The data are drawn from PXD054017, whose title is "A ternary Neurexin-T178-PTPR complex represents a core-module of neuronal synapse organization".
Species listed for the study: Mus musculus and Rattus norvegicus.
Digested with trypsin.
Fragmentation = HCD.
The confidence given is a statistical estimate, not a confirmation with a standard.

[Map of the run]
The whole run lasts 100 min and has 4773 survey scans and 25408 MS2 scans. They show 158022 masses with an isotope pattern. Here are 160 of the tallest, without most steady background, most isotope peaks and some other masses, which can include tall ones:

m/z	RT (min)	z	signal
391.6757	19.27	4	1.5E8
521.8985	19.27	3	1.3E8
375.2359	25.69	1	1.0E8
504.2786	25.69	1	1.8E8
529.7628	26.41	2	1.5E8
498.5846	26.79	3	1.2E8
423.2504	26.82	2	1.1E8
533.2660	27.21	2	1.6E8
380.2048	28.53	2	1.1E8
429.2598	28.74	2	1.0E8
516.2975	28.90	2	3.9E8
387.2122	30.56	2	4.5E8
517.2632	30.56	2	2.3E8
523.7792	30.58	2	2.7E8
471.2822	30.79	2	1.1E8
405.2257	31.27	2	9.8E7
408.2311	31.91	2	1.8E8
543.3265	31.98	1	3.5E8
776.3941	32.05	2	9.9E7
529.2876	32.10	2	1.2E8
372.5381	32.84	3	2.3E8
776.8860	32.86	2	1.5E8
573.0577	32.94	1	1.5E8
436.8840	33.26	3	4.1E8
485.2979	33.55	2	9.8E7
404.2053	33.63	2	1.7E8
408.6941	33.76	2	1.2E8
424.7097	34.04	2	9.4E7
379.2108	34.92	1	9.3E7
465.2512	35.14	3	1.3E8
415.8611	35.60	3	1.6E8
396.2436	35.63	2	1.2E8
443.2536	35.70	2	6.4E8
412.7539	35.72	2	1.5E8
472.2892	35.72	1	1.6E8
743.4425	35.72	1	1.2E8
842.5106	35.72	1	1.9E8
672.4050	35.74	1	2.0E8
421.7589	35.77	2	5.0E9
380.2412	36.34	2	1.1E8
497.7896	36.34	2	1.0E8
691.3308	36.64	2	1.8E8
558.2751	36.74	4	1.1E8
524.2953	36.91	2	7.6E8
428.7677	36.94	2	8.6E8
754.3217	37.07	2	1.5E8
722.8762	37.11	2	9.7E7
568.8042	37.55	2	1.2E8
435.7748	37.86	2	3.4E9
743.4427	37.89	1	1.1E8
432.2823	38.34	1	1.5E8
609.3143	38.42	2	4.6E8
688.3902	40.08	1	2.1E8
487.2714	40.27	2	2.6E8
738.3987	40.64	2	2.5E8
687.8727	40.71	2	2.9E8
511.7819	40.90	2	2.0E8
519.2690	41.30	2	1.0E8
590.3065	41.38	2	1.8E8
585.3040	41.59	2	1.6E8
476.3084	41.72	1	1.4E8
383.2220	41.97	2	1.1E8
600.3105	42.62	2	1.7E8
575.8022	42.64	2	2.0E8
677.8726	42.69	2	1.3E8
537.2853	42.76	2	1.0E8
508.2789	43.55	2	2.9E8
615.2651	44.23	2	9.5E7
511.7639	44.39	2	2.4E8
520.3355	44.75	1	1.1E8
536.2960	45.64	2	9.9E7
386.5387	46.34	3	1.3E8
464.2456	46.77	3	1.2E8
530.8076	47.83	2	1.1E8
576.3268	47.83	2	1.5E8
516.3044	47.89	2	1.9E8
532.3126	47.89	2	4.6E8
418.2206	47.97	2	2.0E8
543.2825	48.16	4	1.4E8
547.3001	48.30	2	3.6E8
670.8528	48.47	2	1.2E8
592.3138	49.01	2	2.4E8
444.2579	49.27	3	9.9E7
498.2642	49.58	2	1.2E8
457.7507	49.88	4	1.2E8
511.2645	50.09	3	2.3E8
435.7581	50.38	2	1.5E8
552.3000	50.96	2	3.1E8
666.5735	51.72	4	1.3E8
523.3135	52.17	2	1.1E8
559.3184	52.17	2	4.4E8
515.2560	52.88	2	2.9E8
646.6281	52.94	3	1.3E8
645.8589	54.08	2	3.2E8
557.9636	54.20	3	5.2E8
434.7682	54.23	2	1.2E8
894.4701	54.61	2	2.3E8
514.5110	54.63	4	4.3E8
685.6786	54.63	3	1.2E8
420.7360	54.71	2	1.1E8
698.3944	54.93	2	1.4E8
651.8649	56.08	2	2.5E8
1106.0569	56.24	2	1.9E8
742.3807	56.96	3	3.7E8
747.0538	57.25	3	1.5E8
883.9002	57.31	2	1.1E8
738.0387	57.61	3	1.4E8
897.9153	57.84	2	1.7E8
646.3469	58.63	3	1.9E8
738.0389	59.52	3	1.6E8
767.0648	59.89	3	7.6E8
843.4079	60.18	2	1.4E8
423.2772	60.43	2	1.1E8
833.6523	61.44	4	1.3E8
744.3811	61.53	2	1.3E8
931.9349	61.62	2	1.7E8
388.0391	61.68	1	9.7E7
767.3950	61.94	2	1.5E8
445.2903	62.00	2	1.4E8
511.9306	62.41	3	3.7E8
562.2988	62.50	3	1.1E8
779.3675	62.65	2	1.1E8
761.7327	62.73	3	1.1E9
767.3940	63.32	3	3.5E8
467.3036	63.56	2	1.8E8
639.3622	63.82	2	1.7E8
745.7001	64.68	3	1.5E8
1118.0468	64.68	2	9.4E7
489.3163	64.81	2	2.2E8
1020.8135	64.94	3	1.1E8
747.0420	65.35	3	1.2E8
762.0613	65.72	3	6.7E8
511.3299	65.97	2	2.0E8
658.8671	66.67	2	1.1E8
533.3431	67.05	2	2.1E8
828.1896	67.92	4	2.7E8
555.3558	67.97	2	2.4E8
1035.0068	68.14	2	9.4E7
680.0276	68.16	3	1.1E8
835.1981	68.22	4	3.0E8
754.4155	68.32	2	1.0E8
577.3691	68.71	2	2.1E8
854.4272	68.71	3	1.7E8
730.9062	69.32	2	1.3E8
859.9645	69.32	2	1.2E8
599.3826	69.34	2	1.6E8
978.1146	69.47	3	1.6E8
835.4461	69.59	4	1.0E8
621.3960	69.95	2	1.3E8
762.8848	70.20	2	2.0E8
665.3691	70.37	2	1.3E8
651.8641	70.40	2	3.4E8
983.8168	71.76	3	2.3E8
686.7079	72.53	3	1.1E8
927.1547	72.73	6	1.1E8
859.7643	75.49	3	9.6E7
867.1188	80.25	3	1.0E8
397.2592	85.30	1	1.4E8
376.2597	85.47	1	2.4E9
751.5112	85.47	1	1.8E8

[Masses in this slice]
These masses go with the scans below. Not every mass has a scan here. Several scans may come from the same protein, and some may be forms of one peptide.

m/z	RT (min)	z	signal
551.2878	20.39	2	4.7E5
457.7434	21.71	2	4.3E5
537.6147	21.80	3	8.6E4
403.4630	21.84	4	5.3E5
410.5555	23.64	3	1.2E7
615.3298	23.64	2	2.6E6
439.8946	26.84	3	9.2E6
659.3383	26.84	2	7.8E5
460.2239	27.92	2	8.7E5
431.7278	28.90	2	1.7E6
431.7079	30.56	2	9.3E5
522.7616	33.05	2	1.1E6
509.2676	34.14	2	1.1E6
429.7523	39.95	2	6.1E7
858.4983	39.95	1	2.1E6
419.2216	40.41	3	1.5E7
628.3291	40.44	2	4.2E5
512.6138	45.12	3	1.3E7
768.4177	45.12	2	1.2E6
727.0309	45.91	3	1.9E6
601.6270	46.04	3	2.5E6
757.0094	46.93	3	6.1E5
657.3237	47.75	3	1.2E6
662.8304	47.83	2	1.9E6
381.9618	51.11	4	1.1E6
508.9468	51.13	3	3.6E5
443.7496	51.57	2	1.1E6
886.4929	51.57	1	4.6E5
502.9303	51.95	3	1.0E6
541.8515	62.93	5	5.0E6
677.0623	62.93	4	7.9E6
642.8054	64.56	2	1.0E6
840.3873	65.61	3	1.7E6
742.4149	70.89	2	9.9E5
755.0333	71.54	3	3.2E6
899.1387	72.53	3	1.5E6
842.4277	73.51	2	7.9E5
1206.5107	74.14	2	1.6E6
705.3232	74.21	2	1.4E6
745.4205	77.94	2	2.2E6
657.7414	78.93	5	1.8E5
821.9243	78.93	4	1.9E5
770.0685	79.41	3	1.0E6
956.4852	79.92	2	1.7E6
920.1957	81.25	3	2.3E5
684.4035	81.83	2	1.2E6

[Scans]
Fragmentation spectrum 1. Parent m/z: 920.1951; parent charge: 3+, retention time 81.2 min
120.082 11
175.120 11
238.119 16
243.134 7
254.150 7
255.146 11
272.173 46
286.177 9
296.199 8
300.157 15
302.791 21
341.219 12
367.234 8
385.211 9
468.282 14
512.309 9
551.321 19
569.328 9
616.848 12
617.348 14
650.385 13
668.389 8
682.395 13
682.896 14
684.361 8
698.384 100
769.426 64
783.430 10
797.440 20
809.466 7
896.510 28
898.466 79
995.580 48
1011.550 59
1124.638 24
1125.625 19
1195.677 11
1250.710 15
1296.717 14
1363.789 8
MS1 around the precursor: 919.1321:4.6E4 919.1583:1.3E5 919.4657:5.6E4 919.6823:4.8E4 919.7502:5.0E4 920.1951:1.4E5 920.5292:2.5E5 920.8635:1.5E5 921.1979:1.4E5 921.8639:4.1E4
Peaks accounted for: 175.12 y1 +R, 272.17 y2 +P, 698.38 y6, 769.43 y7 +A, 385.21 y7++, 898.47 y8 +E, 1011.55 y9 +L, 1124.64 y10 +I, 1195.68 y11 +A, 1296.72 y12 +T, 300.16 b3 +LGE, 512.31 b5 +LV, 684.36 b7 +DG, 797.44 b8 +L, 896.51 b9 +V, 995.58 b10 +V, 1250.71 b13 +PSA, 1363.79 b14 +L, 255.15 y2-NH3, 243.13 internal EL, 286.18 internal TAI, 296.20 internal VVP, 468.28 internal PSALV, 569.33 internal PSALVT
Rank 1: LGELVDGLVVPSALVTAILEAPVTEPR
ID confidence: 99%

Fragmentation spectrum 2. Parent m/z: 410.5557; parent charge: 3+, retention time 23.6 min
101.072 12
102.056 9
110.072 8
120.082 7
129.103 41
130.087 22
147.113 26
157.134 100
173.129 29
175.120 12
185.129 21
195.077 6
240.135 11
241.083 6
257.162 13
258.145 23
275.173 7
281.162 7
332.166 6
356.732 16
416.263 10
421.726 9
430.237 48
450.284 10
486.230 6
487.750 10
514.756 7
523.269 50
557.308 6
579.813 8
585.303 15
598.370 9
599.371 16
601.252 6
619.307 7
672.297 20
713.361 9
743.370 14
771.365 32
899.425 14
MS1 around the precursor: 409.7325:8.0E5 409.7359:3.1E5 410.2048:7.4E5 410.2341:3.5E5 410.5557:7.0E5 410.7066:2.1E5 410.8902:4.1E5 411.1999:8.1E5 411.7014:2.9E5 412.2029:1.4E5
Peaks accounted for: 147.11 y1 +K, 275.17 y2 +Q, 430.24 y7++, 487.75 y8++ +D, 523.27 y9++ +A, 579.81 y10++ +L, 185.13 b2 +AL, 129.10 y1-H2O, 130.09 y1-NH3, 257.16 y2-H2O, 258.15 y2-NH3, 421.73 y7-NH3++, 514.76 y9-NH3++, 157.13 a2, 486.23 internal EREA, 101.07 Q immonium, 102.06 E immonium
Rank 1: ALADEREAVQK
ID confidence: 99%

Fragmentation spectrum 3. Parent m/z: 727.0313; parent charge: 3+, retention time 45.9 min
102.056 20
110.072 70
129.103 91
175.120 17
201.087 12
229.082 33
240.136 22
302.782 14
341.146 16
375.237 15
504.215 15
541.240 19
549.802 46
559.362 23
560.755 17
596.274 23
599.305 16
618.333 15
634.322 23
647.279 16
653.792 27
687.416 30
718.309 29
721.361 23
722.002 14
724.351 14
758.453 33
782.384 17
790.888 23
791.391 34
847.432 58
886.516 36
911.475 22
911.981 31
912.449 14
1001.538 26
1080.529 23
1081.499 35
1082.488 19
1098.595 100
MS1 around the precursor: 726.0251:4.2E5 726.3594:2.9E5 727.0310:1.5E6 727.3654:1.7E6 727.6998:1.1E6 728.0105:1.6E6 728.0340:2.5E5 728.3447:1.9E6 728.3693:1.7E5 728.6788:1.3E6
Peaks accounted for: 175.12 y1 +R, 375.24 y3 +LS, 559.36 y5 +AI, 687.42 y6 +Q, 758.45 y7 +A, 886.52 y8 +Q, 1001.54 y9 +D, 1098.60 y10 +P, 549.80 y10++, 618.33 y11++ +H, 790.89 y14++ +ESE, 847.43 y15++ +L, 911.48 y16++ +K, 229.08 b2 +(fo)-EA, 599.31 b5 +EKL, 1081.50 b9, 541.24 b9++, 647.28 b11++ +PD, 782.38 y14-NH3++, 201.09 a2, 721.36 prec-NH3+++, 341.15 internal PDQ, 102.06 E immonium, 110.07 H immonium, 791.39 y14++ iso1, 911.98 y16++ iso1
Rank 1: (fo)-EAEKLESEHPDQAQAILSR
ID confidence: 75%

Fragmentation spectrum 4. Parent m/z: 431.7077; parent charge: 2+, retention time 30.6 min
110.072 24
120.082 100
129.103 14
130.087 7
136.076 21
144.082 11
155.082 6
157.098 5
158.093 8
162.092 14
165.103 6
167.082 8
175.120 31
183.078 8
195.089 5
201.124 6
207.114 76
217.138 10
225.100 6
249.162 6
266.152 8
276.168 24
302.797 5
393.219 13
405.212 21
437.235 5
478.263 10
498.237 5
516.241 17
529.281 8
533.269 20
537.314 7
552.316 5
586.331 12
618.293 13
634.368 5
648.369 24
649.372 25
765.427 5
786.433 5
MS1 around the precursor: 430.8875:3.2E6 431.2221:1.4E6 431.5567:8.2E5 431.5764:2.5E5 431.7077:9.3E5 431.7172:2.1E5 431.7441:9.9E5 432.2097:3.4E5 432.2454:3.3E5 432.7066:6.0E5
Peaks accounted for: 175.12 y1 +R, 276.17 y2 +T, 405.21 y3 +E, 533.27 y4 +Q, 183.08 b2 +(pyro)-QA, 158.09 y1-NH3, 516.24 y4-NH3, 155.08 a2, 120.08 F immonium
Rank 1: (pyro)-QAFQETR
ID confidence: 99%

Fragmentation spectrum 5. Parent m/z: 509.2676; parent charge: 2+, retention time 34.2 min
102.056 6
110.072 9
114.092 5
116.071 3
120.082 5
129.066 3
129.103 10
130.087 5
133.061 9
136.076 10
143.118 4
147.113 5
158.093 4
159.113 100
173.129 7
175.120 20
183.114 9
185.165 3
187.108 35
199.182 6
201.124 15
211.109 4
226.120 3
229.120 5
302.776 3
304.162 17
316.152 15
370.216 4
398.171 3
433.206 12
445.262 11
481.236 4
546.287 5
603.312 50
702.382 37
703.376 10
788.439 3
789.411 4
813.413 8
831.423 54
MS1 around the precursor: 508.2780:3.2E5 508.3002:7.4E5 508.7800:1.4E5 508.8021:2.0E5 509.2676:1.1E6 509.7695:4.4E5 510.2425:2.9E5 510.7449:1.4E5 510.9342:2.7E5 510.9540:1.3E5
Peaks accounted for: 175.12 y1 +R, 304.16 y2 +E, 433.21 y3 +E, 546.29 y4 +L, 603.31 y5 +G, 702.38 y6 +V, 831.42 y7 +E, 187.11 b2 +SV, 316.15 b3 +E, 158.09 y1-NH3, 813.41 y7-H2O, 159.11 a2, 201.12 internal VE-CO, 211.11 internal VE-H2O, 229.12 internal VE, 102.06 E immonium
Rank 1: SVEVGLEER
ID confidence: 99%

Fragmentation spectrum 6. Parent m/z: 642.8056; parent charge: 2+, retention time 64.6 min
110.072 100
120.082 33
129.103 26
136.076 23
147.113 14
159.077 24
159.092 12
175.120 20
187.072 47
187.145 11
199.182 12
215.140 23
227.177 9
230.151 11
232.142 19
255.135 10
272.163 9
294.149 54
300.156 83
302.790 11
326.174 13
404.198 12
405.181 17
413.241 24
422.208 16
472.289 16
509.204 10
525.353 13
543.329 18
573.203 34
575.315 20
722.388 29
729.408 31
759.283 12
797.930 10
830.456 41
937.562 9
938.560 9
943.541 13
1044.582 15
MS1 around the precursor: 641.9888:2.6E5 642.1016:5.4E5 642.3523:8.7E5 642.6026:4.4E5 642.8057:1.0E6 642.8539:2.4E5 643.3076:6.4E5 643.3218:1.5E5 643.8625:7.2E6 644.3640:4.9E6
Peaks accounted for: 147.11 y1 +K, 294.15 y2 +M(ox), 422.21 y3 +Q, 573.20 y4 +C(triox), 759.28 y5 +W, 187.07 b2 +DA, 300.16 b3 +L, 413.24 b4 +L, 129.10 y1-H2O, 230.15 y2-CH4SO, 404.20 y3-H2O, 405.18 y3-NH3, 509.20 y4-CH4SO, 159.08 a2, 272.16 a3, 159.09 W immonium
Rank 1: DALLLWC(triox)QM(ox)K
ID confidence: 90%

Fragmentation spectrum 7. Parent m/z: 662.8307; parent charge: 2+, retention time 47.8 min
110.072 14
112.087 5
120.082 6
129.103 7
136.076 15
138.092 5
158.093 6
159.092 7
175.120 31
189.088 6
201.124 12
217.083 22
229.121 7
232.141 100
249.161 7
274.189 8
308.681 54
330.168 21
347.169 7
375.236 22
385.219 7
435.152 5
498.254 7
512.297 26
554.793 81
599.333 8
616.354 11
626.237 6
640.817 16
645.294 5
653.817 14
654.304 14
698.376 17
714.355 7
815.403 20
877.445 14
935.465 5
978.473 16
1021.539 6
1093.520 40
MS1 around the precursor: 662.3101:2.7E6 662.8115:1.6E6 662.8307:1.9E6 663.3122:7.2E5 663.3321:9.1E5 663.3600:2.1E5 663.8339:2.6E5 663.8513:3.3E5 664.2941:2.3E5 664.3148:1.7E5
Peaks accounted for: 175.12 y1 +R, 232.14 y2 +G, 347.17 y3 +D, 616.35 y5 +LR, 308.68 y5++, 498.25 y8++ +YTD, 554.79 y9++ +L, 217.08 b2 +TD, 330.17 b3 +L, 1093.52 b9, 158.09 y1-NH3, 599.33 y5-NH3, 714.36 y6-NH3, 815.40 y7-NH3, 189.09 a2, 201.12 internal DL-CO, 229.12 internal DL, 385.22 internal DLR, 112.09 R-NH3 immonium, 136.08 Y immonium
Rank 1: TDLYTDLRDGR
ID confidence: 99%

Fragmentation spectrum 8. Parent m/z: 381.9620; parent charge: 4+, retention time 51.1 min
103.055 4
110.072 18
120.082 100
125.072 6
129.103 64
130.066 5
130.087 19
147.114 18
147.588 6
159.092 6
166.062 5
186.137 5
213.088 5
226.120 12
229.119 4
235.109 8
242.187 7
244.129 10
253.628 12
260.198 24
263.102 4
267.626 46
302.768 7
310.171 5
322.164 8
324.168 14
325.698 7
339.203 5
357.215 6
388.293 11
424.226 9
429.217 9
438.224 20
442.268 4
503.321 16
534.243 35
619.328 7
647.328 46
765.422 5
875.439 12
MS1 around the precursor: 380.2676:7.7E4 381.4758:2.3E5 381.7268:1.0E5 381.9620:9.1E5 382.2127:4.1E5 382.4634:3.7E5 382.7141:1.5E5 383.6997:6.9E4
Peaks accounted for: 147.11 y1 +K, 260.20 y2 +L, 388.29 y3 +K, 503.32 y4 +D, 325.70 y5++ +F, 765.42 y6 +D, 166.06 b1 +(fo)-H, 322.16 b2 +R, 534.24 b4 +PD, 267.63 b4++, 647.33 b5 +L, 324.17 b5++, 875.44 b7 +ID, 438.22 b7++, 129.10 y1-H2O, 130.09 y1-NH3, 242.19 y2-H2O, 186.14 y3-NH3++, 429.22 b7-H2O++, 213.09 internal PD, 229.12 internal DL, 235.11 internal DF-CO, 244.13 internal DK, 263.10 internal DF, 357.22 internal DKL, 110.07 H immonium, 120.08 F immonium
Rank 1: (fo)-HRPDLIDFDKLK
ID confidence: 90%

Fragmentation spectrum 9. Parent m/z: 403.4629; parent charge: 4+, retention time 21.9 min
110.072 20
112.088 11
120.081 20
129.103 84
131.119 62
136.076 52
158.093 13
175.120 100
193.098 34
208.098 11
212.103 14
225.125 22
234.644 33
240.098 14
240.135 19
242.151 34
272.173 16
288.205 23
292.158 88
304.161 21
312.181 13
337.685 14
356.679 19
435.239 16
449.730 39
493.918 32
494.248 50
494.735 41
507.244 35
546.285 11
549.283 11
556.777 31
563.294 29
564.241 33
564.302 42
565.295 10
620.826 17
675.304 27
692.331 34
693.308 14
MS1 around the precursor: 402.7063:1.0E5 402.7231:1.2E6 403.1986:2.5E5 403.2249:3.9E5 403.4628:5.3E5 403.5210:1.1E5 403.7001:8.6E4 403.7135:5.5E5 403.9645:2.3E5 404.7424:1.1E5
Peaks accounted for: 175.12 y1 +R, 312.18 y2 +H, 234.64 y3++ +R, 292.16 y4++ +D, 449.73 y7++ +SID, 507.24 y8++ +D, 556.78 y9++ +V, 620.83 y10++ +K, 242.15 b2 +IQ, 158.09 y1-NH3, 565.30 y4-H2O, 225.13 b2-NH3, 110.07 H immonium, 112.09 R-NH3 immonium
Rank 1: IQEKVDSIDDRHR
ID confidence: 99%

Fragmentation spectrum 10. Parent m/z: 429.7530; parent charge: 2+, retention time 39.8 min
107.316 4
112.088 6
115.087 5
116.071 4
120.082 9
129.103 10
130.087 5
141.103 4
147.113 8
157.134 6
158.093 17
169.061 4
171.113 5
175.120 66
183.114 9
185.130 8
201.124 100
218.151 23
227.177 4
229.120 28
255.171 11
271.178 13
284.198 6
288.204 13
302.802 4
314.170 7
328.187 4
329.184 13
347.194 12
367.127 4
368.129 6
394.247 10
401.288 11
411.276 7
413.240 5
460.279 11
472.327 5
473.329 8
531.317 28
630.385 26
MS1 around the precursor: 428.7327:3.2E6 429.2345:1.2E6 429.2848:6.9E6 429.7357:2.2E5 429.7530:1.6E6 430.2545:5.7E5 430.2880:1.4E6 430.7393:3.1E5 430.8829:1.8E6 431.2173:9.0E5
Peaks accounted for: 147.11 y1 +K, 218.15 y2 +A, 347.19 y3 +E, 460.28 y4 +I, 531.32 y5 +A, 630.39 y6 +V, 229.12 b2 +DL, 328.19 b3 +V, 129.10 y1-H2O, 130.09 y1-NH3, 329.18 y3-H2O, 201.12 a2, 157.13 internal AI-CO, 171.11 internal VA, 185.13 internal AI, 284.20 internal LVA, 314.17 internal AIE, 413.24 internal VAIE
Rank 1: DLVAIEAK
ID confidence: 99%

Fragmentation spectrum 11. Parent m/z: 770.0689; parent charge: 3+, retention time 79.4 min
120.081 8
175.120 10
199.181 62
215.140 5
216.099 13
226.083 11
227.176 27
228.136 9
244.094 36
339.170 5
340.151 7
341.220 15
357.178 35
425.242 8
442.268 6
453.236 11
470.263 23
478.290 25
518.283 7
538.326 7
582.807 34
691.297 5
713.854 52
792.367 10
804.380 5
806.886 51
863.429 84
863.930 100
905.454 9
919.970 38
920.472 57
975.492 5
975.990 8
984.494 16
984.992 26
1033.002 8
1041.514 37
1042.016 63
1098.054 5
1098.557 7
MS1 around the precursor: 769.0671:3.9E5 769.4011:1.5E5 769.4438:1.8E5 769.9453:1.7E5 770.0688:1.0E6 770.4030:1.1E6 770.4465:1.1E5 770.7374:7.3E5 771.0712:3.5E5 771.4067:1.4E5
Peaks accounted for: 175.12 y1 +R, 478.29 y3 +RF, 518.28 y8++, 582.81 y9++ +E, 713.85 y11++ +FD, 806.89 y13++ +AD, 863.43 y14++ +I, 919.97 y15++ +I, 984.49 y16++ +E, 1041.51 y17++ +N, 1098.05 y18++ +L, 227.18 b2 +LL, 341.22 b3 +N, 470.26 b4 +E, 792.37 y6-NH3, 905.45 y7-NH3, 975.49 y16-H2O++, 1033.00 y17-NH3++, 453.24 b4-NH3, 199.18 a2, 442.27 a4, 216.10 internal NE-CO, 226.08 internal NE-H2O, 228.14 internal LN, 244.09 internal NE, 339.17 internal LNE-H2O, 357.18 internal LNE, 120.08 F immonium, 863.93 y14++ iso1, 920.47 y15++ iso1, 975.99 y16-H2O++ iso1, 984.99 y16++ iso1, 1042.02 y17++ iso1, 1098.56 y18++ iso1
Rank 1: LLNEIIADFDEIISEDRFR
ID confidence: 99%

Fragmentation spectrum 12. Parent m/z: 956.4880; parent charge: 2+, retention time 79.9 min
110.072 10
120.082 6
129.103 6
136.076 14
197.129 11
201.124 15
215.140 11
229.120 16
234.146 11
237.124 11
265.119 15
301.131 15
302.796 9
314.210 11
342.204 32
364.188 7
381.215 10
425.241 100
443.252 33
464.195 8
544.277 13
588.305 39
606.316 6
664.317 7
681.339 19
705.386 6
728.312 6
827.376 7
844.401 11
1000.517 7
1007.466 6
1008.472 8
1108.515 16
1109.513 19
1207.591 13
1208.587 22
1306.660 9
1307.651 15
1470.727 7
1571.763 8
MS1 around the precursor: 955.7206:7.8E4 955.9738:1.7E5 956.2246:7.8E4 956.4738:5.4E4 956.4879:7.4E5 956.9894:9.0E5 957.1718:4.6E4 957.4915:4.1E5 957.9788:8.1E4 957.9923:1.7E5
Peaks accounted for: 234.15 y2 +SK, 381.22 y3 +F, 544.28 y4 +Y, 681.34 y5 +H, 844.40 y6 +Y, 1007.47 y7 +Y, 1108.52 y8 +T, 1207.59 y9 +V, 1306.66 y10 +V, 229.12 b2 +(fo)-SI, 342.20 b3 +I, 443.25 b4 +T, 606.32 b5 +Y, 705.39 b6 +V, 129.10 y1-H2O, 364.19 y3-NH3, 664.32 y5-NH3, 827.38 y6-NH3, 425.24 b4-H2O, 588.31 b5-H2O, 201.12 a2, 314.21 a3, 197.13 internal IT-H2O, 215.14 internal IT, 237.12 internal TY-CO, 265.12 internal TY, 301.13 internal YH, 464.20 internal YYH, 110.07 H immonium, 120.08 F immonium, 136.08 Y immonium, 1109.51 y8 iso1
Rank 1: (fo)-SIITYVVTYYHYFSK
ID confidence: 85%

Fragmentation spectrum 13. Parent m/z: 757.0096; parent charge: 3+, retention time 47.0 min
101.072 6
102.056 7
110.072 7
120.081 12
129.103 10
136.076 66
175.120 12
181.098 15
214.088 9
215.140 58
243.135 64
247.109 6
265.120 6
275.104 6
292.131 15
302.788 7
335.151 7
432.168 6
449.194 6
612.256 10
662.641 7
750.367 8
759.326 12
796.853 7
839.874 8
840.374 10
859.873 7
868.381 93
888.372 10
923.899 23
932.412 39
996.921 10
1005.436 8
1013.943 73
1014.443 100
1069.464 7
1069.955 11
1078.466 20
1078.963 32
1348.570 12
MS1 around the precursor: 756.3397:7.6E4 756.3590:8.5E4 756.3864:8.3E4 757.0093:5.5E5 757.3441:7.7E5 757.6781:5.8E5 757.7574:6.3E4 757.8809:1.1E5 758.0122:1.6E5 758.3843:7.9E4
Peaks accounted for: 175.12 y1 +R, 335.15 y2 +C(cam), 449.19 y3 +N, 612.26 y4 +Y, 759.33 y5 +F, 888.37 y6 +E, 1348.57 y10, 839.87 y13++ +SSR, 868.38 y14++ +G, 932.41 y15++ +Q, 1013.94 y16++ +Y, 1078.47 y17++ +E, 243.14 b2 +IE, 432.17 y3-NH3, 859.87 y14-NH3++, 923.90 y15-NH3++, 1005.44 y16-NH3++, 1069.46 y17-H2O++, 1069.96 y17-NH3++, 215.14 a2, 292.13 internal YQ, 101.07 Q immonium, 102.06 E immonium, 120.08 F immonium, 136.08 Y immonium, 840.37 y13++ iso1, 1014.44 y16++ iso1, 1078.96 y17++ iso1
Rank 1: IEYQGSSRPAYEEFYNC(cam)R
ID confidence: 99%

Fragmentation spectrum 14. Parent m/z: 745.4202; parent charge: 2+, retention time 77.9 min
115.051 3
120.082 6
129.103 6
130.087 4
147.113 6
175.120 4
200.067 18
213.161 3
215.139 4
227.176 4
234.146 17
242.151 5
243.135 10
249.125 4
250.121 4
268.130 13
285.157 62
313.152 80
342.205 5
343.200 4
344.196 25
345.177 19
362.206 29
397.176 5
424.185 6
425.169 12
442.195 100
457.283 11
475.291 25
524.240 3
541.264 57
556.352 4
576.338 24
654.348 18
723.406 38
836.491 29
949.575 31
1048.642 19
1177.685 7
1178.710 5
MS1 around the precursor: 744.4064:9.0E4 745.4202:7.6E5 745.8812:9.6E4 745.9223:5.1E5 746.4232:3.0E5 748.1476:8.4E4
Peaks accounted for: 147.11 y1 +K, 234.15 y2 +S, 362.21 y3 +Q, 475.29 y4 +I, 576.34 y5 +T, 723.41 y6 +F, 836.49 y7 +L, 949.58 y8 +L, 1048.64 y9 +V, 1177.69 y10 +E, 200.07 b2 +(fo)-GN, 313.15 b3 +L, 442.20 b4 +E, 541.26 b5 +V, 654.35 b6 +L, 129.10 y1-H2O, 130.09 y1-NH3, 344.20 y3-H2O, 345.18 y3-NH3, 457.28 y4-H2O, 424.19 b4-H2O, 425.17 b4-NH3, 524.24 b5-NH3, 285.16 a3, 213.16 internal VL, 215.14 internal TI, 227.18 internal LL, 242.15 internal IQ, 243.14 internal LE, 249.13 internal FT, 342.21 internal LEV, 343.20 internal TIQ, 120.08 F immonium
Rank 1: (fo)-GNLEVLLFTIQSK
ID confidence: 90%

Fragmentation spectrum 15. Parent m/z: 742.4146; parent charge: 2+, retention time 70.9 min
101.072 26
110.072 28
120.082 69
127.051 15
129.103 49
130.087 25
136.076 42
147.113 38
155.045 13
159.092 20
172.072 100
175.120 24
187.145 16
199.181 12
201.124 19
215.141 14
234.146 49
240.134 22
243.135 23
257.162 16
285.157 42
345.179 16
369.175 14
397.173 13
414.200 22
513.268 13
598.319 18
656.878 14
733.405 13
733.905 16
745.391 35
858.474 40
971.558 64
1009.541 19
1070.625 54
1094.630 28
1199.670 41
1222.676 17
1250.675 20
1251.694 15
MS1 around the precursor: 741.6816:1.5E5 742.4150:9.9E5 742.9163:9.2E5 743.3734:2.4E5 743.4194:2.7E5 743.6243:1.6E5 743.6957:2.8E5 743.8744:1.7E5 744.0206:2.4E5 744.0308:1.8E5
Peaks accounted for: -
Rank 1: none found

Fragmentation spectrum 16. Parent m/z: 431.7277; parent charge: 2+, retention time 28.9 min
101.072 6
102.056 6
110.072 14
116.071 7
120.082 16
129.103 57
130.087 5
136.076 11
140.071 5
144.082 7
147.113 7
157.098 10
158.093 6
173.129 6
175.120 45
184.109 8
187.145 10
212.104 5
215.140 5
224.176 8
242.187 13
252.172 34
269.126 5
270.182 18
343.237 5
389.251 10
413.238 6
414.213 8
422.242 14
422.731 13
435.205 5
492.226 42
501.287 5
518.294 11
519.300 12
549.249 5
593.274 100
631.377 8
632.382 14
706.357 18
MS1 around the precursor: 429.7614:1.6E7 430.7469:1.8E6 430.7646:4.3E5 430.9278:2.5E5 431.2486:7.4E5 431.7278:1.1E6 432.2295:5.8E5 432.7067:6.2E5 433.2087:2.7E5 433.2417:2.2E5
Peaks accounted for: 175.12 y1 +R, 435.21 y3 +ME, 492.23 y4 +G, 593.27 y5 +T, 706.36 y6 +L, 157.10 b1 +(fo)-K, 270.18 b2 +L, 158.09 y1-NH3, 252.17 b2-H2O, 129.10 a1, 242.19 a2, 343.24 a3, 187.15 internal LT-CO, 215.14 internal LT, 102.06 E immonium
Rank 1: (fo)-KLTGMER
ID confidence: 85%

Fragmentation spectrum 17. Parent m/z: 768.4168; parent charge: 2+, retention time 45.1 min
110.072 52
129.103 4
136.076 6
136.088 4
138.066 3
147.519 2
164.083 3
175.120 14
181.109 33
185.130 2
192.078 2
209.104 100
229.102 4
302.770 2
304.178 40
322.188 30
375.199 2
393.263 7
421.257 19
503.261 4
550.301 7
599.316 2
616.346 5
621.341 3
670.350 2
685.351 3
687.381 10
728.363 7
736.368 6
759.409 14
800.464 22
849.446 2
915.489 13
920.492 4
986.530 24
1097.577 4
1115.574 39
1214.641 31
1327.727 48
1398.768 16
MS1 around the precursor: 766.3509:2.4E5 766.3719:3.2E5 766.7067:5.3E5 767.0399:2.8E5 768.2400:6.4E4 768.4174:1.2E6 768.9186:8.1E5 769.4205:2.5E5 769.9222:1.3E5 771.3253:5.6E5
Peaks accounted for: 175.12 y1 +R, 375.20 y3 +AE, 503.26 y4 +Q, 616.35 y5 +I, 687.38 y6 +A, 800.46 y7 +I, 915.49 y8 +D, 986.53 y9 +A, 1115.57 y10 +E, 1214.64 y11 +V, 1327.73 y12 +L, 1398.77 y13 +A, 209.10 b2 +HA, 322.19 b3 +L, 421.26 b4 +V, 550.30 b5 +E, 621.34 b6 +A, 736.37 b7 +D, 849.45 b8 +I, 920.49 b9 +A, 599.32 y5-NH3, 670.35 y6-NH3, 1097.58 y10-H2O, 304.18 b3-H2O, 181.11 a2, 393.26 a4, 759.41 prec-H2O++, 185.13 internal AL, 110.07 H immonium
Rank 1: HALVEADIAIQAER
ID confidence: 99%

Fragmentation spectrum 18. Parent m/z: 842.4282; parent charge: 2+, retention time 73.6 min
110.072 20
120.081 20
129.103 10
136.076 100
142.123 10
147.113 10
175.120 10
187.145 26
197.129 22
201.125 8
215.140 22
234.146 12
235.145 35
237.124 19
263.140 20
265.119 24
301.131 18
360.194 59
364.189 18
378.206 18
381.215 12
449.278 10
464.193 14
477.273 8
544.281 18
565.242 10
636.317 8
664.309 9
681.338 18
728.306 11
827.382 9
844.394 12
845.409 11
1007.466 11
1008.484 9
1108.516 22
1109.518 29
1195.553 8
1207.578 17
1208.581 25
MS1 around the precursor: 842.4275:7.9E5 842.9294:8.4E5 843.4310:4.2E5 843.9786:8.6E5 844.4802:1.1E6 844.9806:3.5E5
Relative to scan 12, this peptide measures about 228.12 Da lighter. The peaks in common include that scan's y2, y3, y4, y5, y7, y8 and y9. Shifted by that mass: scan 12's b5 to 378.21 (b3 here), b6 to 477.27 (b4 here).
Peaks accounted for: 147.11 y1 +K, 234.15 y2 +S, 381.22 y3 +F, 544.28 y4 +Y, 681.34 y5 +H, 1007.47 y7 +YY, 1108.52 y8 +T, 1207.58 y9 +V, 215.14 b2 +IT, 378.21 b3 +Y, 477.27 b4 +V, 129.10 y1-H2O, 364.19 y3-NH3, 664.31 y5-NH3, 827.38 y6-NH3, 197.13 b2-H2O, 360.19 b3-H2O, 187.15 a2, 449.28 a4, 201.13 internal VT, 235.15 internal YV-CO, 237.12 internal TY-CO, 263.14 internal YV, 265.12 internal TY, 301.13 internal YH, 464.19 internal YYH, 565.24 internal TYYH, 110.07 H immonium, 120.08 F immonium, 136.08 Y immonium, 1109.52 y8 iso1
Rank 1: ITYVVTYYHYFSK
ID confidence: 99%

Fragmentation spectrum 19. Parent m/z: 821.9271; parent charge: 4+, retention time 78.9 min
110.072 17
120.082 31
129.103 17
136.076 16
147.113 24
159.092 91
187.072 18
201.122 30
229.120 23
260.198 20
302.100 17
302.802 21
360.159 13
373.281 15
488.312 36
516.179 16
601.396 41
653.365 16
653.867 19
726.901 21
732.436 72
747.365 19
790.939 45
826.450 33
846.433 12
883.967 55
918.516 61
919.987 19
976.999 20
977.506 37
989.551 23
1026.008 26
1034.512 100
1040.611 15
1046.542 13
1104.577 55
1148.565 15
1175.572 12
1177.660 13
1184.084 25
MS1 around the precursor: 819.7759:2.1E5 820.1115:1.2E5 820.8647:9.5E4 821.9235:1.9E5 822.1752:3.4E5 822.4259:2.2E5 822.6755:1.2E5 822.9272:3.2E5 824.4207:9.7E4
Peaks accounted for: 147.11 y1 +K, 260.20 y2 +L, 373.28 y3 +I, 488.31 y4 +D, 601.40 y5 +L, 732.44 y6 +M, 918.52 y7 +W, 989.55 y8 +A, 1104.58 y9 +D, 1040.61 b9, 1177.66 b10 +H, 653.37 b11++ +Q, 726.90 b12++ +F, 790.94 b13++ +Q, 826.45 b14++ +A, 883.97 b15++ +D, 977.00 b17++ +AD, 1034.51 b18++ +D, 1148.57 b20++ +ID, 1184.08 b21++ +A, 129.10 y1-H2O, 1026.01 b18-NH3++, 1175.57 b21-NH3++, 187.07 internal AD, 201.12 internal SL, 229.12 internal DI, 302.10 internal DAD, 360.16 internal MLD, 110.07 H immonium, 120.08 F immonium, 159.09 W immonium, 653.87 b11++ iso1, 977.51 b17++ iso1
Rank 1: KRLEEASLLHQFQADADDIDAWMLDILK
ID confidence: 99%

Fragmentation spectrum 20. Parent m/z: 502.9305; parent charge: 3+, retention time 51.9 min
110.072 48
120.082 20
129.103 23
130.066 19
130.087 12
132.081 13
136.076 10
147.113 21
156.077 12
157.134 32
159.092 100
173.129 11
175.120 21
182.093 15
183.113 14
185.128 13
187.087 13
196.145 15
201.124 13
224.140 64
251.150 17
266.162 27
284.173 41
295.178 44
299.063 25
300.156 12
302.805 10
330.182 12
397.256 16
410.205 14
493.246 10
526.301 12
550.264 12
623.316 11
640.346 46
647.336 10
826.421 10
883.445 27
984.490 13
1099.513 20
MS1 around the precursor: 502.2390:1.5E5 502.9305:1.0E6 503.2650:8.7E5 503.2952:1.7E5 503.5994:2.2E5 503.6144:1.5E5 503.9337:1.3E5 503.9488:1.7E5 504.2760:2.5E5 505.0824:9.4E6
Peaks accounted for: -
Rank 1: unknown

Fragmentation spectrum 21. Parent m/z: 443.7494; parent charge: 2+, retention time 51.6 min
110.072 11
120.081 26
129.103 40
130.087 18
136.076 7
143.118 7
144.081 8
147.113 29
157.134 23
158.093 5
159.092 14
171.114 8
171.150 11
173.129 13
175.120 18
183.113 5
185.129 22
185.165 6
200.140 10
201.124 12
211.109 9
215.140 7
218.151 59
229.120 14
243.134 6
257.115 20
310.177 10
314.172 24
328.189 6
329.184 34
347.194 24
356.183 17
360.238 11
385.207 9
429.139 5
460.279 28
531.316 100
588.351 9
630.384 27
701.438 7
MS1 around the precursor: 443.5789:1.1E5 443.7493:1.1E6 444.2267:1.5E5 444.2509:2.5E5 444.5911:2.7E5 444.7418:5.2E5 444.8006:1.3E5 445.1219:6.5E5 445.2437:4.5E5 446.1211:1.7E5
Against scan 10, this peptide measures about 27.99 Da heavier. Recurring here: that scan's y1, y2, y3, y4, y5 and y6. Moved by the same mass: scan 10's b2 to 257.12, b3 to 356.18.
Peaks accounted for: 147.11 y1 +K, 218.15 y2 +A, 347.19 y3 +E, 460.28 y4 +I, 531.32 y5 +A, 630.38 y6 +V, 257.12 b2 +(fo)-DL, 356.18 b3 +V, 129.10 y1-H2O, 130.09 y1-NH3, 200.14 y2-H2O, 201.12 y2-NH3, 329.18 y3-H2O, 229.12 a2, 328.19 a3, 143.12 internal VA-CO, 157.13 internal AI-CO, 171.11 internal VA, 185.13 internal AI, 215.14 internal IE-CO, 243.13 internal IE, 314.17 internal AIE, 385.21 internal AIEA
Rank 1: (fo)-DLVAIEAK
ID confidence: 90%

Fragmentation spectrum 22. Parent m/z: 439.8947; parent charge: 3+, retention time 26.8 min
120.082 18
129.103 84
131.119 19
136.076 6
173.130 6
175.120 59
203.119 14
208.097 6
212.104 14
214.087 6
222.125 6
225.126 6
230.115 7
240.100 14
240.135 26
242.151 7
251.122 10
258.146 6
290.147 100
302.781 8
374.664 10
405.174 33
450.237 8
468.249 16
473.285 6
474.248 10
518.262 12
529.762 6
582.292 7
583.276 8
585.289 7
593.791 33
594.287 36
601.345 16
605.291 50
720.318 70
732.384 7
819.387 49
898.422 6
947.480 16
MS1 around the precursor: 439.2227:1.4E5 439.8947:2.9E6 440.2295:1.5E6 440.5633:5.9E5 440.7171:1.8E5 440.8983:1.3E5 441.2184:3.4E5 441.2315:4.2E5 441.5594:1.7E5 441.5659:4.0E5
Against scan 9, the neutral mass is about 293.16 Da lighter. Shared peaks include that scan's b2 and y1. Shifted by that mass, divided by the ion's charge: that scan's y10++ to 474.25 (y8++ here).
Peaks accounted for: 175.12 y1 +R, 290.15 y2 +D, 405.17 y3 +D, 518.26 y4 +I, 605.29 y5 +S, 720.32 y6 +D, 819.39 y7 +V, 947.48 y8 +K, 474.25 y8++, 242.15 b2 +IQ, 251.12 y4-NH3++, 529.76 y9-H2O++, 593.79 y10-H2O++, 594.29 y10-NH3++, 225.13 b2-NH3, 240.14 internal EK-H2O, 258.15 internal EK
Rank 1: IQEKVDSIDDR
ID confidence: 99%

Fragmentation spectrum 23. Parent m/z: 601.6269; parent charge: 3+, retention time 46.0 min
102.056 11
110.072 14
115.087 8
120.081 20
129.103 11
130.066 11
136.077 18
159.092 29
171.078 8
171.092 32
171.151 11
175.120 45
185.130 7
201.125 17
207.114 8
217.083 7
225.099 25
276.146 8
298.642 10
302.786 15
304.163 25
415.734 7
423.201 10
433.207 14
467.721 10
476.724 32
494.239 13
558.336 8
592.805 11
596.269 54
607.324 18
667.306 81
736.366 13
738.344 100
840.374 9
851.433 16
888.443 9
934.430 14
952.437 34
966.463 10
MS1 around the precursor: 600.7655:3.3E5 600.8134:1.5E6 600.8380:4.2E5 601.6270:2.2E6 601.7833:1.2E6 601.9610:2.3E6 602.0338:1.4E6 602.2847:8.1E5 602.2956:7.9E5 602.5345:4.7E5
Peaks accounted for: 175.12 y1 +R, 304.16 y2 +E, 433.21 y3 +E, 596.27 y4 +Y, 298.64 y4++, 667.31 y5 +A, 738.34 y6 +A, 851.43 y7 +I, 966.46 y8 +D, 423.20 b3 +(fo)-KHE, 494.24 b4 +A, 607.32 b5 +I, 736.37 b6 +E, 952.44 b8 +TD, 476.72 b8++, 276.15 b2-H2O, 934.43 b8-H2O, 467.72 b8-H2O++, 129.10 a1, 185.13 internal AI, 217.08 internal TD, 102.06 E immonium, 110.07 H immonium, 136.08 Y immonium
Rank 1: (fo)-KHEAIETDIAAYEER
ID confidence: 80%
Other contenders: K(fo)HEAIETDIAAYEER (5%)

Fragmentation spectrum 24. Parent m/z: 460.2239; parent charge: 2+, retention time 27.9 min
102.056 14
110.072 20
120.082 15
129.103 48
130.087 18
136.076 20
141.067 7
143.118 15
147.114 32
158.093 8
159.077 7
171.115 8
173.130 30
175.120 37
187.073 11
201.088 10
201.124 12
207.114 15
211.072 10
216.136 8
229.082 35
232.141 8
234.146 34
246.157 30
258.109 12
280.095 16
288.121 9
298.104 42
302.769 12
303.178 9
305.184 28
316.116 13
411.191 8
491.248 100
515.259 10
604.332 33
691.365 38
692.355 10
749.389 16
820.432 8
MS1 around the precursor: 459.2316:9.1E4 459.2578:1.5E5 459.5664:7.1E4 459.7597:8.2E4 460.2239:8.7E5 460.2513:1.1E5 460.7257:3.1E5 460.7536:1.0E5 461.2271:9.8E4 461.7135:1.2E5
Peaks accounted for: 147.11 y1 +K, 234.15 y2 +S, 305.18 y3 +A, 491.25 y5 +GE, 604.33 y6 +L, 691.37 y7 +S, 229.08 b2 +(fo)-EA, 316.12 b3 +S, 129.10 y1-H2O, 130.09 y1-NH3, 216.14 y2-H2O, 211.07 b2-H2O, 298.10 b3-H2O, 411.19 b4-H2O, 201.09 a2, 288.12 a3, 141.07 internal AS-H2O, 143.12 internal LG-CO, 159.08 internal AS, 171.12 internal LG, 173.13 internal SL-CO, 187.07 internal GE, 201.12 internal SL, 258.11 internal GEA, 102.06 E immonium
Rank 1: (fo)-EASLGEASK
ID confidence: 85%

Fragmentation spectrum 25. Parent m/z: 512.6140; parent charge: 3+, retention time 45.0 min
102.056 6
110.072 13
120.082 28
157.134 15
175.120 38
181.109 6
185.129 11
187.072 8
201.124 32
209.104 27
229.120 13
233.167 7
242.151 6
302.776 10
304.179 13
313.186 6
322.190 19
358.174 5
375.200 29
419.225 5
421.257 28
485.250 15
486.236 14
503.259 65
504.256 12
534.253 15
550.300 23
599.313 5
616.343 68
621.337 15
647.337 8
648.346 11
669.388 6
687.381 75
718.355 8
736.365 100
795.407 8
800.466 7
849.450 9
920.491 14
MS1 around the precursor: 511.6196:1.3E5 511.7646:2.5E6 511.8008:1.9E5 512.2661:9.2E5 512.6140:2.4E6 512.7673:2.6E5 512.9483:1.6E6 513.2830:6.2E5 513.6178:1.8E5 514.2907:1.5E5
Same neutral mass as scan 17, at another charge and at about the same time. Recurring here: scan 17's b8, b9, y1, y3, y4, y5, y6 and y7.
Peaks accounted for: 175.12 y1 +R, 375.20 y3 +AE, 503.26 y4 +Q, 616.34 y5 +I, 687.38 y6 +A, 800.47 y7 +I, 209.10 b2 +HA, 322.19 b3 +L, 421.26 b4 +V, 550.30 b5 +E, 621.34 b6 +A, 736.37 b7 +D, 849.45 b8 +I, 920.49 b9 +A, 358.17 y3-NH3, 485.25 y4-H2O, 486.24 y4-NH3, 599.31 y5-NH3, 304.18 b3-H2O, 718.36 b7-H2O, 181.11 a2, 157.13 internal AL-CO, 185.13 internal AL, 187.07 internal AD, 201.12 internal VE-CO, 229.12 internal VE, 242.15 internal IQ, 313.19 internal AIQ, 102.06 E immonium, 110.07 H immonium
Rank 1: HALVEADIAIQAER
ID confidence: 99%

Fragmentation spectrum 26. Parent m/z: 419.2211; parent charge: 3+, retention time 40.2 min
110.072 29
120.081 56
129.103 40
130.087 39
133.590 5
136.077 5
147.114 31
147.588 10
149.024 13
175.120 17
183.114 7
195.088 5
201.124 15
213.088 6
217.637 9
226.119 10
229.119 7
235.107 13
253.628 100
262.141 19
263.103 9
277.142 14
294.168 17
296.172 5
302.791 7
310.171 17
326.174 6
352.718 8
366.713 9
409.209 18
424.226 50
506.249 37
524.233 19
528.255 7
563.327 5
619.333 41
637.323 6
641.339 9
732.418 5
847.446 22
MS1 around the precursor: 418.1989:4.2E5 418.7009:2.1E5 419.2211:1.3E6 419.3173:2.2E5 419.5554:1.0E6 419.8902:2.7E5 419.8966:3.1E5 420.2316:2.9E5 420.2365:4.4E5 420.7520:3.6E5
Peaks accounted for: 147.11 y1 +K, 262.14 y2 +D, 409.21 y3 +F, 524.23 y4 +D, 637.32 y5 +I, 294.17 b2 +HR, 147.59 b2++, 506.25 b4 +PD, 253.63 b4++, 619.33 b5 +L, 310.17 b5++, 732.42 b6 +I, 366.71 b6++, 847.45 b7 +D, 424.23 b7++, 129.10 y1-H2O, 130.09 y1-NH3, 277.14 b2-NH3, 201.12 internal DL-CO, 213.09 internal PD, 229.12 internal DL, 235.11 internal DF-CO, 263.10 internal DF, 326.17 internal PDL, 110.07 H immonium, 120.08 F immonium
Rank 1: HRPDLIDFDK
ID confidence: 99%

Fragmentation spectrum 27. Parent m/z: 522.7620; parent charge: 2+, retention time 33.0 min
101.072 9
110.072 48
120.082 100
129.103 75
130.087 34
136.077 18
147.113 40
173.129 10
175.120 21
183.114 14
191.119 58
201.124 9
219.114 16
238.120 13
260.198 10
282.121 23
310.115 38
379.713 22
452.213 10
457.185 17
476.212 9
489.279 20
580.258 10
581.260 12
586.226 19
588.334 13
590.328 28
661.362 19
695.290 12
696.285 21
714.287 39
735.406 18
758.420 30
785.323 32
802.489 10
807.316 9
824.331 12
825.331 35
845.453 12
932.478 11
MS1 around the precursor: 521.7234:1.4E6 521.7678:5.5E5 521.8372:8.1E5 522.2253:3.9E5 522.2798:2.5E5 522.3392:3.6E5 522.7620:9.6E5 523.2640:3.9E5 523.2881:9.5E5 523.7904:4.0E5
Peaks accounted for: 147.11 y1 +K, 260.20 y2 +I, 588.33 y5 +EQA, 735.41 y6 +F, 310.12 b3 +(fo)-SGH, 457.19 b4 +F, 586.23 b5 +E, 714.29 b6 +Q, 785.32 b7 +A, 129.10 y1-H2O, 130.09 y1-NH3, 282.12 a3, 476.21 internal FEQA, 101.07 Q immonium, 110.07 H immonium, 120.08 F immonium
Rank 1: (fo)-SGHFEQAIK
ID confidence: 85%

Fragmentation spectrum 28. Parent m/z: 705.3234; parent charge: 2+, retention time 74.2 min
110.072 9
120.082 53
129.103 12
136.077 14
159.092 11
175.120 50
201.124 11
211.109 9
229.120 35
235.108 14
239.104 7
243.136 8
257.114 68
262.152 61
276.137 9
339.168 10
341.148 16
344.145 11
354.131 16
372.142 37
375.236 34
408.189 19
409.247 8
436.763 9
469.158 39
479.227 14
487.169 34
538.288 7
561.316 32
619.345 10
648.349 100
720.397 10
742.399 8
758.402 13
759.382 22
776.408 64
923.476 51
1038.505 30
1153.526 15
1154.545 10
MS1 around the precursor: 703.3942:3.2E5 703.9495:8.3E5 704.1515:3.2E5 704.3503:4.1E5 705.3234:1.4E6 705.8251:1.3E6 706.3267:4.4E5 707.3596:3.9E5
Peaks accounted for: 175.12 y1 +R, 262.15 y2 +S, 375.24 y3 +L, 561.32 y4 +W, 648.35 y5 +S, 776.41 y6 +Q, 923.48 y7 +F, 1038.51 y8 +D, 1153.53 y9 +D, 257.11 b2 +(fo)-DL, 372.14 b3 +D, 487.17 b4 +D, 758.40 y6-H2O, 759.38 y6-NH3, 239.10 b2-H2O, 354.13 b3-H2O, 469.16 b4-H2O, 229.12 a2, 344.15 a3, 201.12 internal LS, 276.14 internal FQ, 120.08 F immonium, 159.09 W immonium
Rank 1: (fo)-DLDDFQSWLSR
ID confidence: 80%

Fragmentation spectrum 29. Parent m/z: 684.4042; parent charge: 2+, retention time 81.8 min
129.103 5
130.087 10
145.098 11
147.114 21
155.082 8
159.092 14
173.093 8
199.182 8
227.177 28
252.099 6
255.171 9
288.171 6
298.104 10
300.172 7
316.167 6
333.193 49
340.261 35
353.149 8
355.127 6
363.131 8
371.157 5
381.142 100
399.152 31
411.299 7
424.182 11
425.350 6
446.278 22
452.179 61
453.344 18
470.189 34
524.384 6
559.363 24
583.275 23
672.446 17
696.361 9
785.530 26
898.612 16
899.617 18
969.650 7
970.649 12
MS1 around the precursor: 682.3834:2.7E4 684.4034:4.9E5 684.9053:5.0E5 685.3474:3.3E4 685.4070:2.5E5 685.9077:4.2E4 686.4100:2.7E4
Peaks accounted for: 147.11 y1 +K, 333.19 y2 +W, 446.28 y3 +L, 559.36 y4 +L, 672.45 y5 +I, 785.53 y6 +L, 898.61 y7 +L, 969.65 y8 +A, 298.10 b3 +(pyro)-QDA, 399.15 b4 +T, 470.19 b5 +A, 583.28 b6 +L, 696.36 b7 +L, 129.10 y1-H2O, 130.09 y1-NH3, 316.17 y2-NH3, 381.14 b4-H2O, 452.18 b5-H2O, 371.16 a4, 145.10 internal AT-CO, 155.08 internal AT-H2O, 173.09 internal AT, 199.18 internal LL-CO, 227.18 internal LL, 300.17 internal LW, 340.26 internal LLI, 411.30 internal ALLI, 453.34 internal LLIL, 159.09 W immonium, 899.62 y7 iso1
Rank 1: (pyro)-QDATALLILLWK
ID confidence: 99%

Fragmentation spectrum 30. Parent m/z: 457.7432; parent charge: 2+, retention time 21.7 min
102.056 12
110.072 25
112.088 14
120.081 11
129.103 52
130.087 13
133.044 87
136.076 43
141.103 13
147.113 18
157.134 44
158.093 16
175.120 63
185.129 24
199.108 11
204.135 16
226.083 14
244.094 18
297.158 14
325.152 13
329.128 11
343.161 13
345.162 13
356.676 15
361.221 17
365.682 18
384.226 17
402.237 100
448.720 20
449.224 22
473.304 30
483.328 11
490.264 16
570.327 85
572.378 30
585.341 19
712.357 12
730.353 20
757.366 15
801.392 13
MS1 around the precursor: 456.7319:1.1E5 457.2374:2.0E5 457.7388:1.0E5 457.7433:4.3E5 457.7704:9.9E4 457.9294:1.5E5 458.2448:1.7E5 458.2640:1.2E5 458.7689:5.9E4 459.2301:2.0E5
Peaks accounted for: 147.11 y1 +K, 204.14 y2 +G, 402.24 y4 +PT, 570.33 y6 +PA, 730.35 y7 +C(cam), 365.68 y7++, 801.39 y8 +A, 185.13 b2 +LA, 345.16 b3 +C(cam), 129.10 y1-H2O, 130.09 y1-NH3, 384.23 y4-H2O, 356.68 y7-H2O++, 157.13 a2, 199.11 internal PT, 329.13 internal AC(cam)P, 133.04 C(cam) immonium
Rank 1: LAC(cam)PAPTGK
ID confidence: 99%

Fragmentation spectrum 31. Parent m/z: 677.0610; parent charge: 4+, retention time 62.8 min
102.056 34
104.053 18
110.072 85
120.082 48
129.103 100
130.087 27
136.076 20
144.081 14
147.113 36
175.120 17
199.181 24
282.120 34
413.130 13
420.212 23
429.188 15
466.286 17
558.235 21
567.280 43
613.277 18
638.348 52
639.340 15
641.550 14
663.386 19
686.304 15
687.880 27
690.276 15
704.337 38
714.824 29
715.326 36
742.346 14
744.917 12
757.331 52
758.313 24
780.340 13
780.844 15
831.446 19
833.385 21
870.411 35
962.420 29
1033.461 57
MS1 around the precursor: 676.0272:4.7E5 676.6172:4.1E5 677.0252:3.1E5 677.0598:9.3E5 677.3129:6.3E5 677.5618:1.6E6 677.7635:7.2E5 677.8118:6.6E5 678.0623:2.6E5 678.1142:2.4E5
Peaks accounted for: 147.11 y1 +K, 420.21 y4 +GSE, 567.28 y5 +F, 704.34 y6 +H, 833.39 y7 +E, 962.42 y8 +E, 1033.46 y9 +A, 282.12 b3 +SGH, 429.19 b4 +F, 558.24 b5 +E, 757.33 b7 +QA, 870.41 b8 +I, 714.82 b13++, 780.34 b14++ +M, 129.10 y1-H2O, 130.09 y1-NH3, 780.84 y14-H2O++, 102.06 E immonium, 104.05 M immonium, 110.07 H immonium, 120.08 F immonium, 715.33 b13++ iso1
Rank 1: SGHFEQAIKEGEDMIAEEHFGSEK
ID confidence: 99%

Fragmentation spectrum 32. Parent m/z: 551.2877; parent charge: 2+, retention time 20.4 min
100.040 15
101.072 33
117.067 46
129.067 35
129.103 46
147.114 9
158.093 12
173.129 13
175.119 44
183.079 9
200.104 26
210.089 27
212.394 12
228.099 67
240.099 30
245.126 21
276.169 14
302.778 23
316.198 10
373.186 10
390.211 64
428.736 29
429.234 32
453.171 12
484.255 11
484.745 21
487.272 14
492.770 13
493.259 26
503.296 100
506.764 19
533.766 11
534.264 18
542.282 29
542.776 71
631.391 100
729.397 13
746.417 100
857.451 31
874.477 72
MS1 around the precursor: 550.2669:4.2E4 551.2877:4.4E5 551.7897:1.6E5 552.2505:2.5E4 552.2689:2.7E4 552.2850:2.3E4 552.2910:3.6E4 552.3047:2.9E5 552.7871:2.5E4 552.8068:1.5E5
Peaks accounted for: 175.12 y1 +R, 276.17 y2 +T, 390.21 y3 +N, 503.30 y4 +L, 631.39 y5 +K, 316.20 y5++, 746.42 y6 +D, 874.48 y7 +Q, 100.04 b1 +(fo)-A, 228.10 b2 +Q, 158.09 y1-NH3, 373.19 y3-NH3, 729.40 y6-NH3, 857.45 y7-NH3, 428.74 y7-H2O++, 492.77 y8-H2O++, 493.26 y8-NH3++, 210.09 b2-H2O, 453.17 b4-H2O, 200.10 a2, 542.28 prec-H2O++, 542.78 prec-NH3++, 101.07 Q immonium, 429.23 y7-H2O++ iso1
Rank 1: (fo)-AQQDKLNTR
ID confidence: 90%

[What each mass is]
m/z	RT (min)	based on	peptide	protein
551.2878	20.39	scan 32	(fo)-AQQDKLNTR	Sptbn1
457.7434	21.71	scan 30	LAC(cam)PAPTGK	Prrt3
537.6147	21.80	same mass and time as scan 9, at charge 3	IQEKVDSIDDRHR	Sptbn1
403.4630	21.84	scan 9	IQEKVDSIDDRHR	Sptbn1
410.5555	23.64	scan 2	ALADEREAVQK	Sptbn1 (or a close relative)
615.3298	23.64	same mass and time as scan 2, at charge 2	ALADEREAVQK	Sptbn1 (or a close relative)
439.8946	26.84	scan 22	IQEKVDSIDDR	Sptbn1
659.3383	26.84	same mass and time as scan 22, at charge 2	IQEKVDSIDDR	Sptbn1
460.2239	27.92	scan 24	(fo)-EASLGEASK	Sptbn1
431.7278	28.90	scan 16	(fo)-KLTGMER	Sptbn1
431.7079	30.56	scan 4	(pyro)-QAFQETR	Adcy5 (or a close relative)
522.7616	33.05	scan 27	(fo)-SGHFEQAIK	Sptbn1
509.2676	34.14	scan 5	SVEVGLEER	Adcy5
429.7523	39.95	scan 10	DLVAIEAK	Sptbn1
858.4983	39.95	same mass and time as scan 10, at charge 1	DLVAIEAK	Sptbn1
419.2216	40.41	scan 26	HRPDLIDFDK	Sptbn1 (or a close relative)
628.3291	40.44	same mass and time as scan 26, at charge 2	HRPDLIDFDK	Sptbn1 (or a close relative)
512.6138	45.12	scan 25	HALVEADIAIQAER	Sptbn1
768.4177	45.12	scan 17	HALVEADIAIQAER	Sptbn1
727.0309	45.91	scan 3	(fo)-EAEKLESEHPDQAQAILSR (uncertain)	Sptbn1, if the peptide is right
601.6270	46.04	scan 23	(fo)-KHEAIETDIAAYEER (site uncertain)	Sptbn1
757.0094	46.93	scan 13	IEYQGSSRPAYEEFYNC(cam)R	Dner
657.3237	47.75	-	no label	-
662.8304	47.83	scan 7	TDLYTDLRDGR	Sptbn1
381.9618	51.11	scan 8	(fo)-HRPDLIDFDKLK	Sptbn1 (or a close relative)
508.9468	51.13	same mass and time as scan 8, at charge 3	(fo)-HRPDLIDFDKLK	Sptbn1 (or a close relative)
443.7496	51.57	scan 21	(fo)-DLVAIEAK	Sptbn1
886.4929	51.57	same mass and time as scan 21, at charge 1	(fo)-DLVAIEAK	Sptbn1
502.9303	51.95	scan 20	no label	-
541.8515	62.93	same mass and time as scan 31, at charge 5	SGHFEQAIKEGEDMIAEEHFGSEK	Sptbn1
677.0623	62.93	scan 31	SGHFEQAIKEGEDMIAEEHFGSEK	Sptbn1
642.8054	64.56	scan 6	DALLLWC(triox)QM(ox)K	Sptbn1 (or a close relative)
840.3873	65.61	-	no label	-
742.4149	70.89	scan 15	no label	-
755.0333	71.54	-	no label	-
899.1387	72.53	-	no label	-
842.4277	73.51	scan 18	ITYVVTYYHYFSK	Sptbn1
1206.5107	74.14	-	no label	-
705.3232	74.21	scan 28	(fo)-DLDDFQSWLSR (uncertain)	Sptbn1, if the peptide is right
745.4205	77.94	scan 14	(fo)-GNLEVLLFTIQSK	Sptbn1 (or a close relative)
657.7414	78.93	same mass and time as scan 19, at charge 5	KRLEEASLLHQFQADADDIDAWMLDILK	Sptbn1
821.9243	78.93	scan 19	KRLEEASLLHQFQADADDIDAWMLDILK	Sptbn1
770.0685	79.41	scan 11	LLNEIIADFDEIISEDRFR	Adcy5
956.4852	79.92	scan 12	(fo)-SIITYVVTYYHYFSK	Sptbn1
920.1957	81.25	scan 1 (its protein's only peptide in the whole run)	LGELVDGLVVPSALVTAILEAPVTEPR	Vps52 (rests on one peptide)
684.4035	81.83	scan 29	(pyro)-QDATALLILLWK	Dner

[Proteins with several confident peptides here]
- Scans 2, 6, 7, 8, 9, 10, 12, 14, 16, 17, 18, 19, 21, 22, 23, 24, 25, 26, 27, 31 and 32: 19 peptides of Spectrin beta chain, non-erythrocytic 1 (Sptbn1, Q62261, Mus musculus). These scans cover residues 47-57, 76-86, 177-186, 215-226, 265-279, 360-372, 463-477, 570-583, 691-714, 738-765, 928-936, 997-1011, 1055-1063 and 1246-1258 of its 2363 residues. 5 of the peptides could also come from a close relative. Scans 3 and 28 may belong here too.
- Scans 4, 5 and 11: 3 peptides of Adenylate cyclase type 5 (Adcy5, Q04400, Rattus norvegicus). These scans cover residues 156-164, 407-413 and 1100-1118 of its 1262 residues. 1 of the peptides could also come from a close relative.
- Scans 13 and 29: 2 peptides of Delta and Notch-like epidermal growth factor-related receptor (Dner, A0A1W2Q656, Rattus norvegicus). These scans cover residues 239-250 and 676-693 of its 746 residues.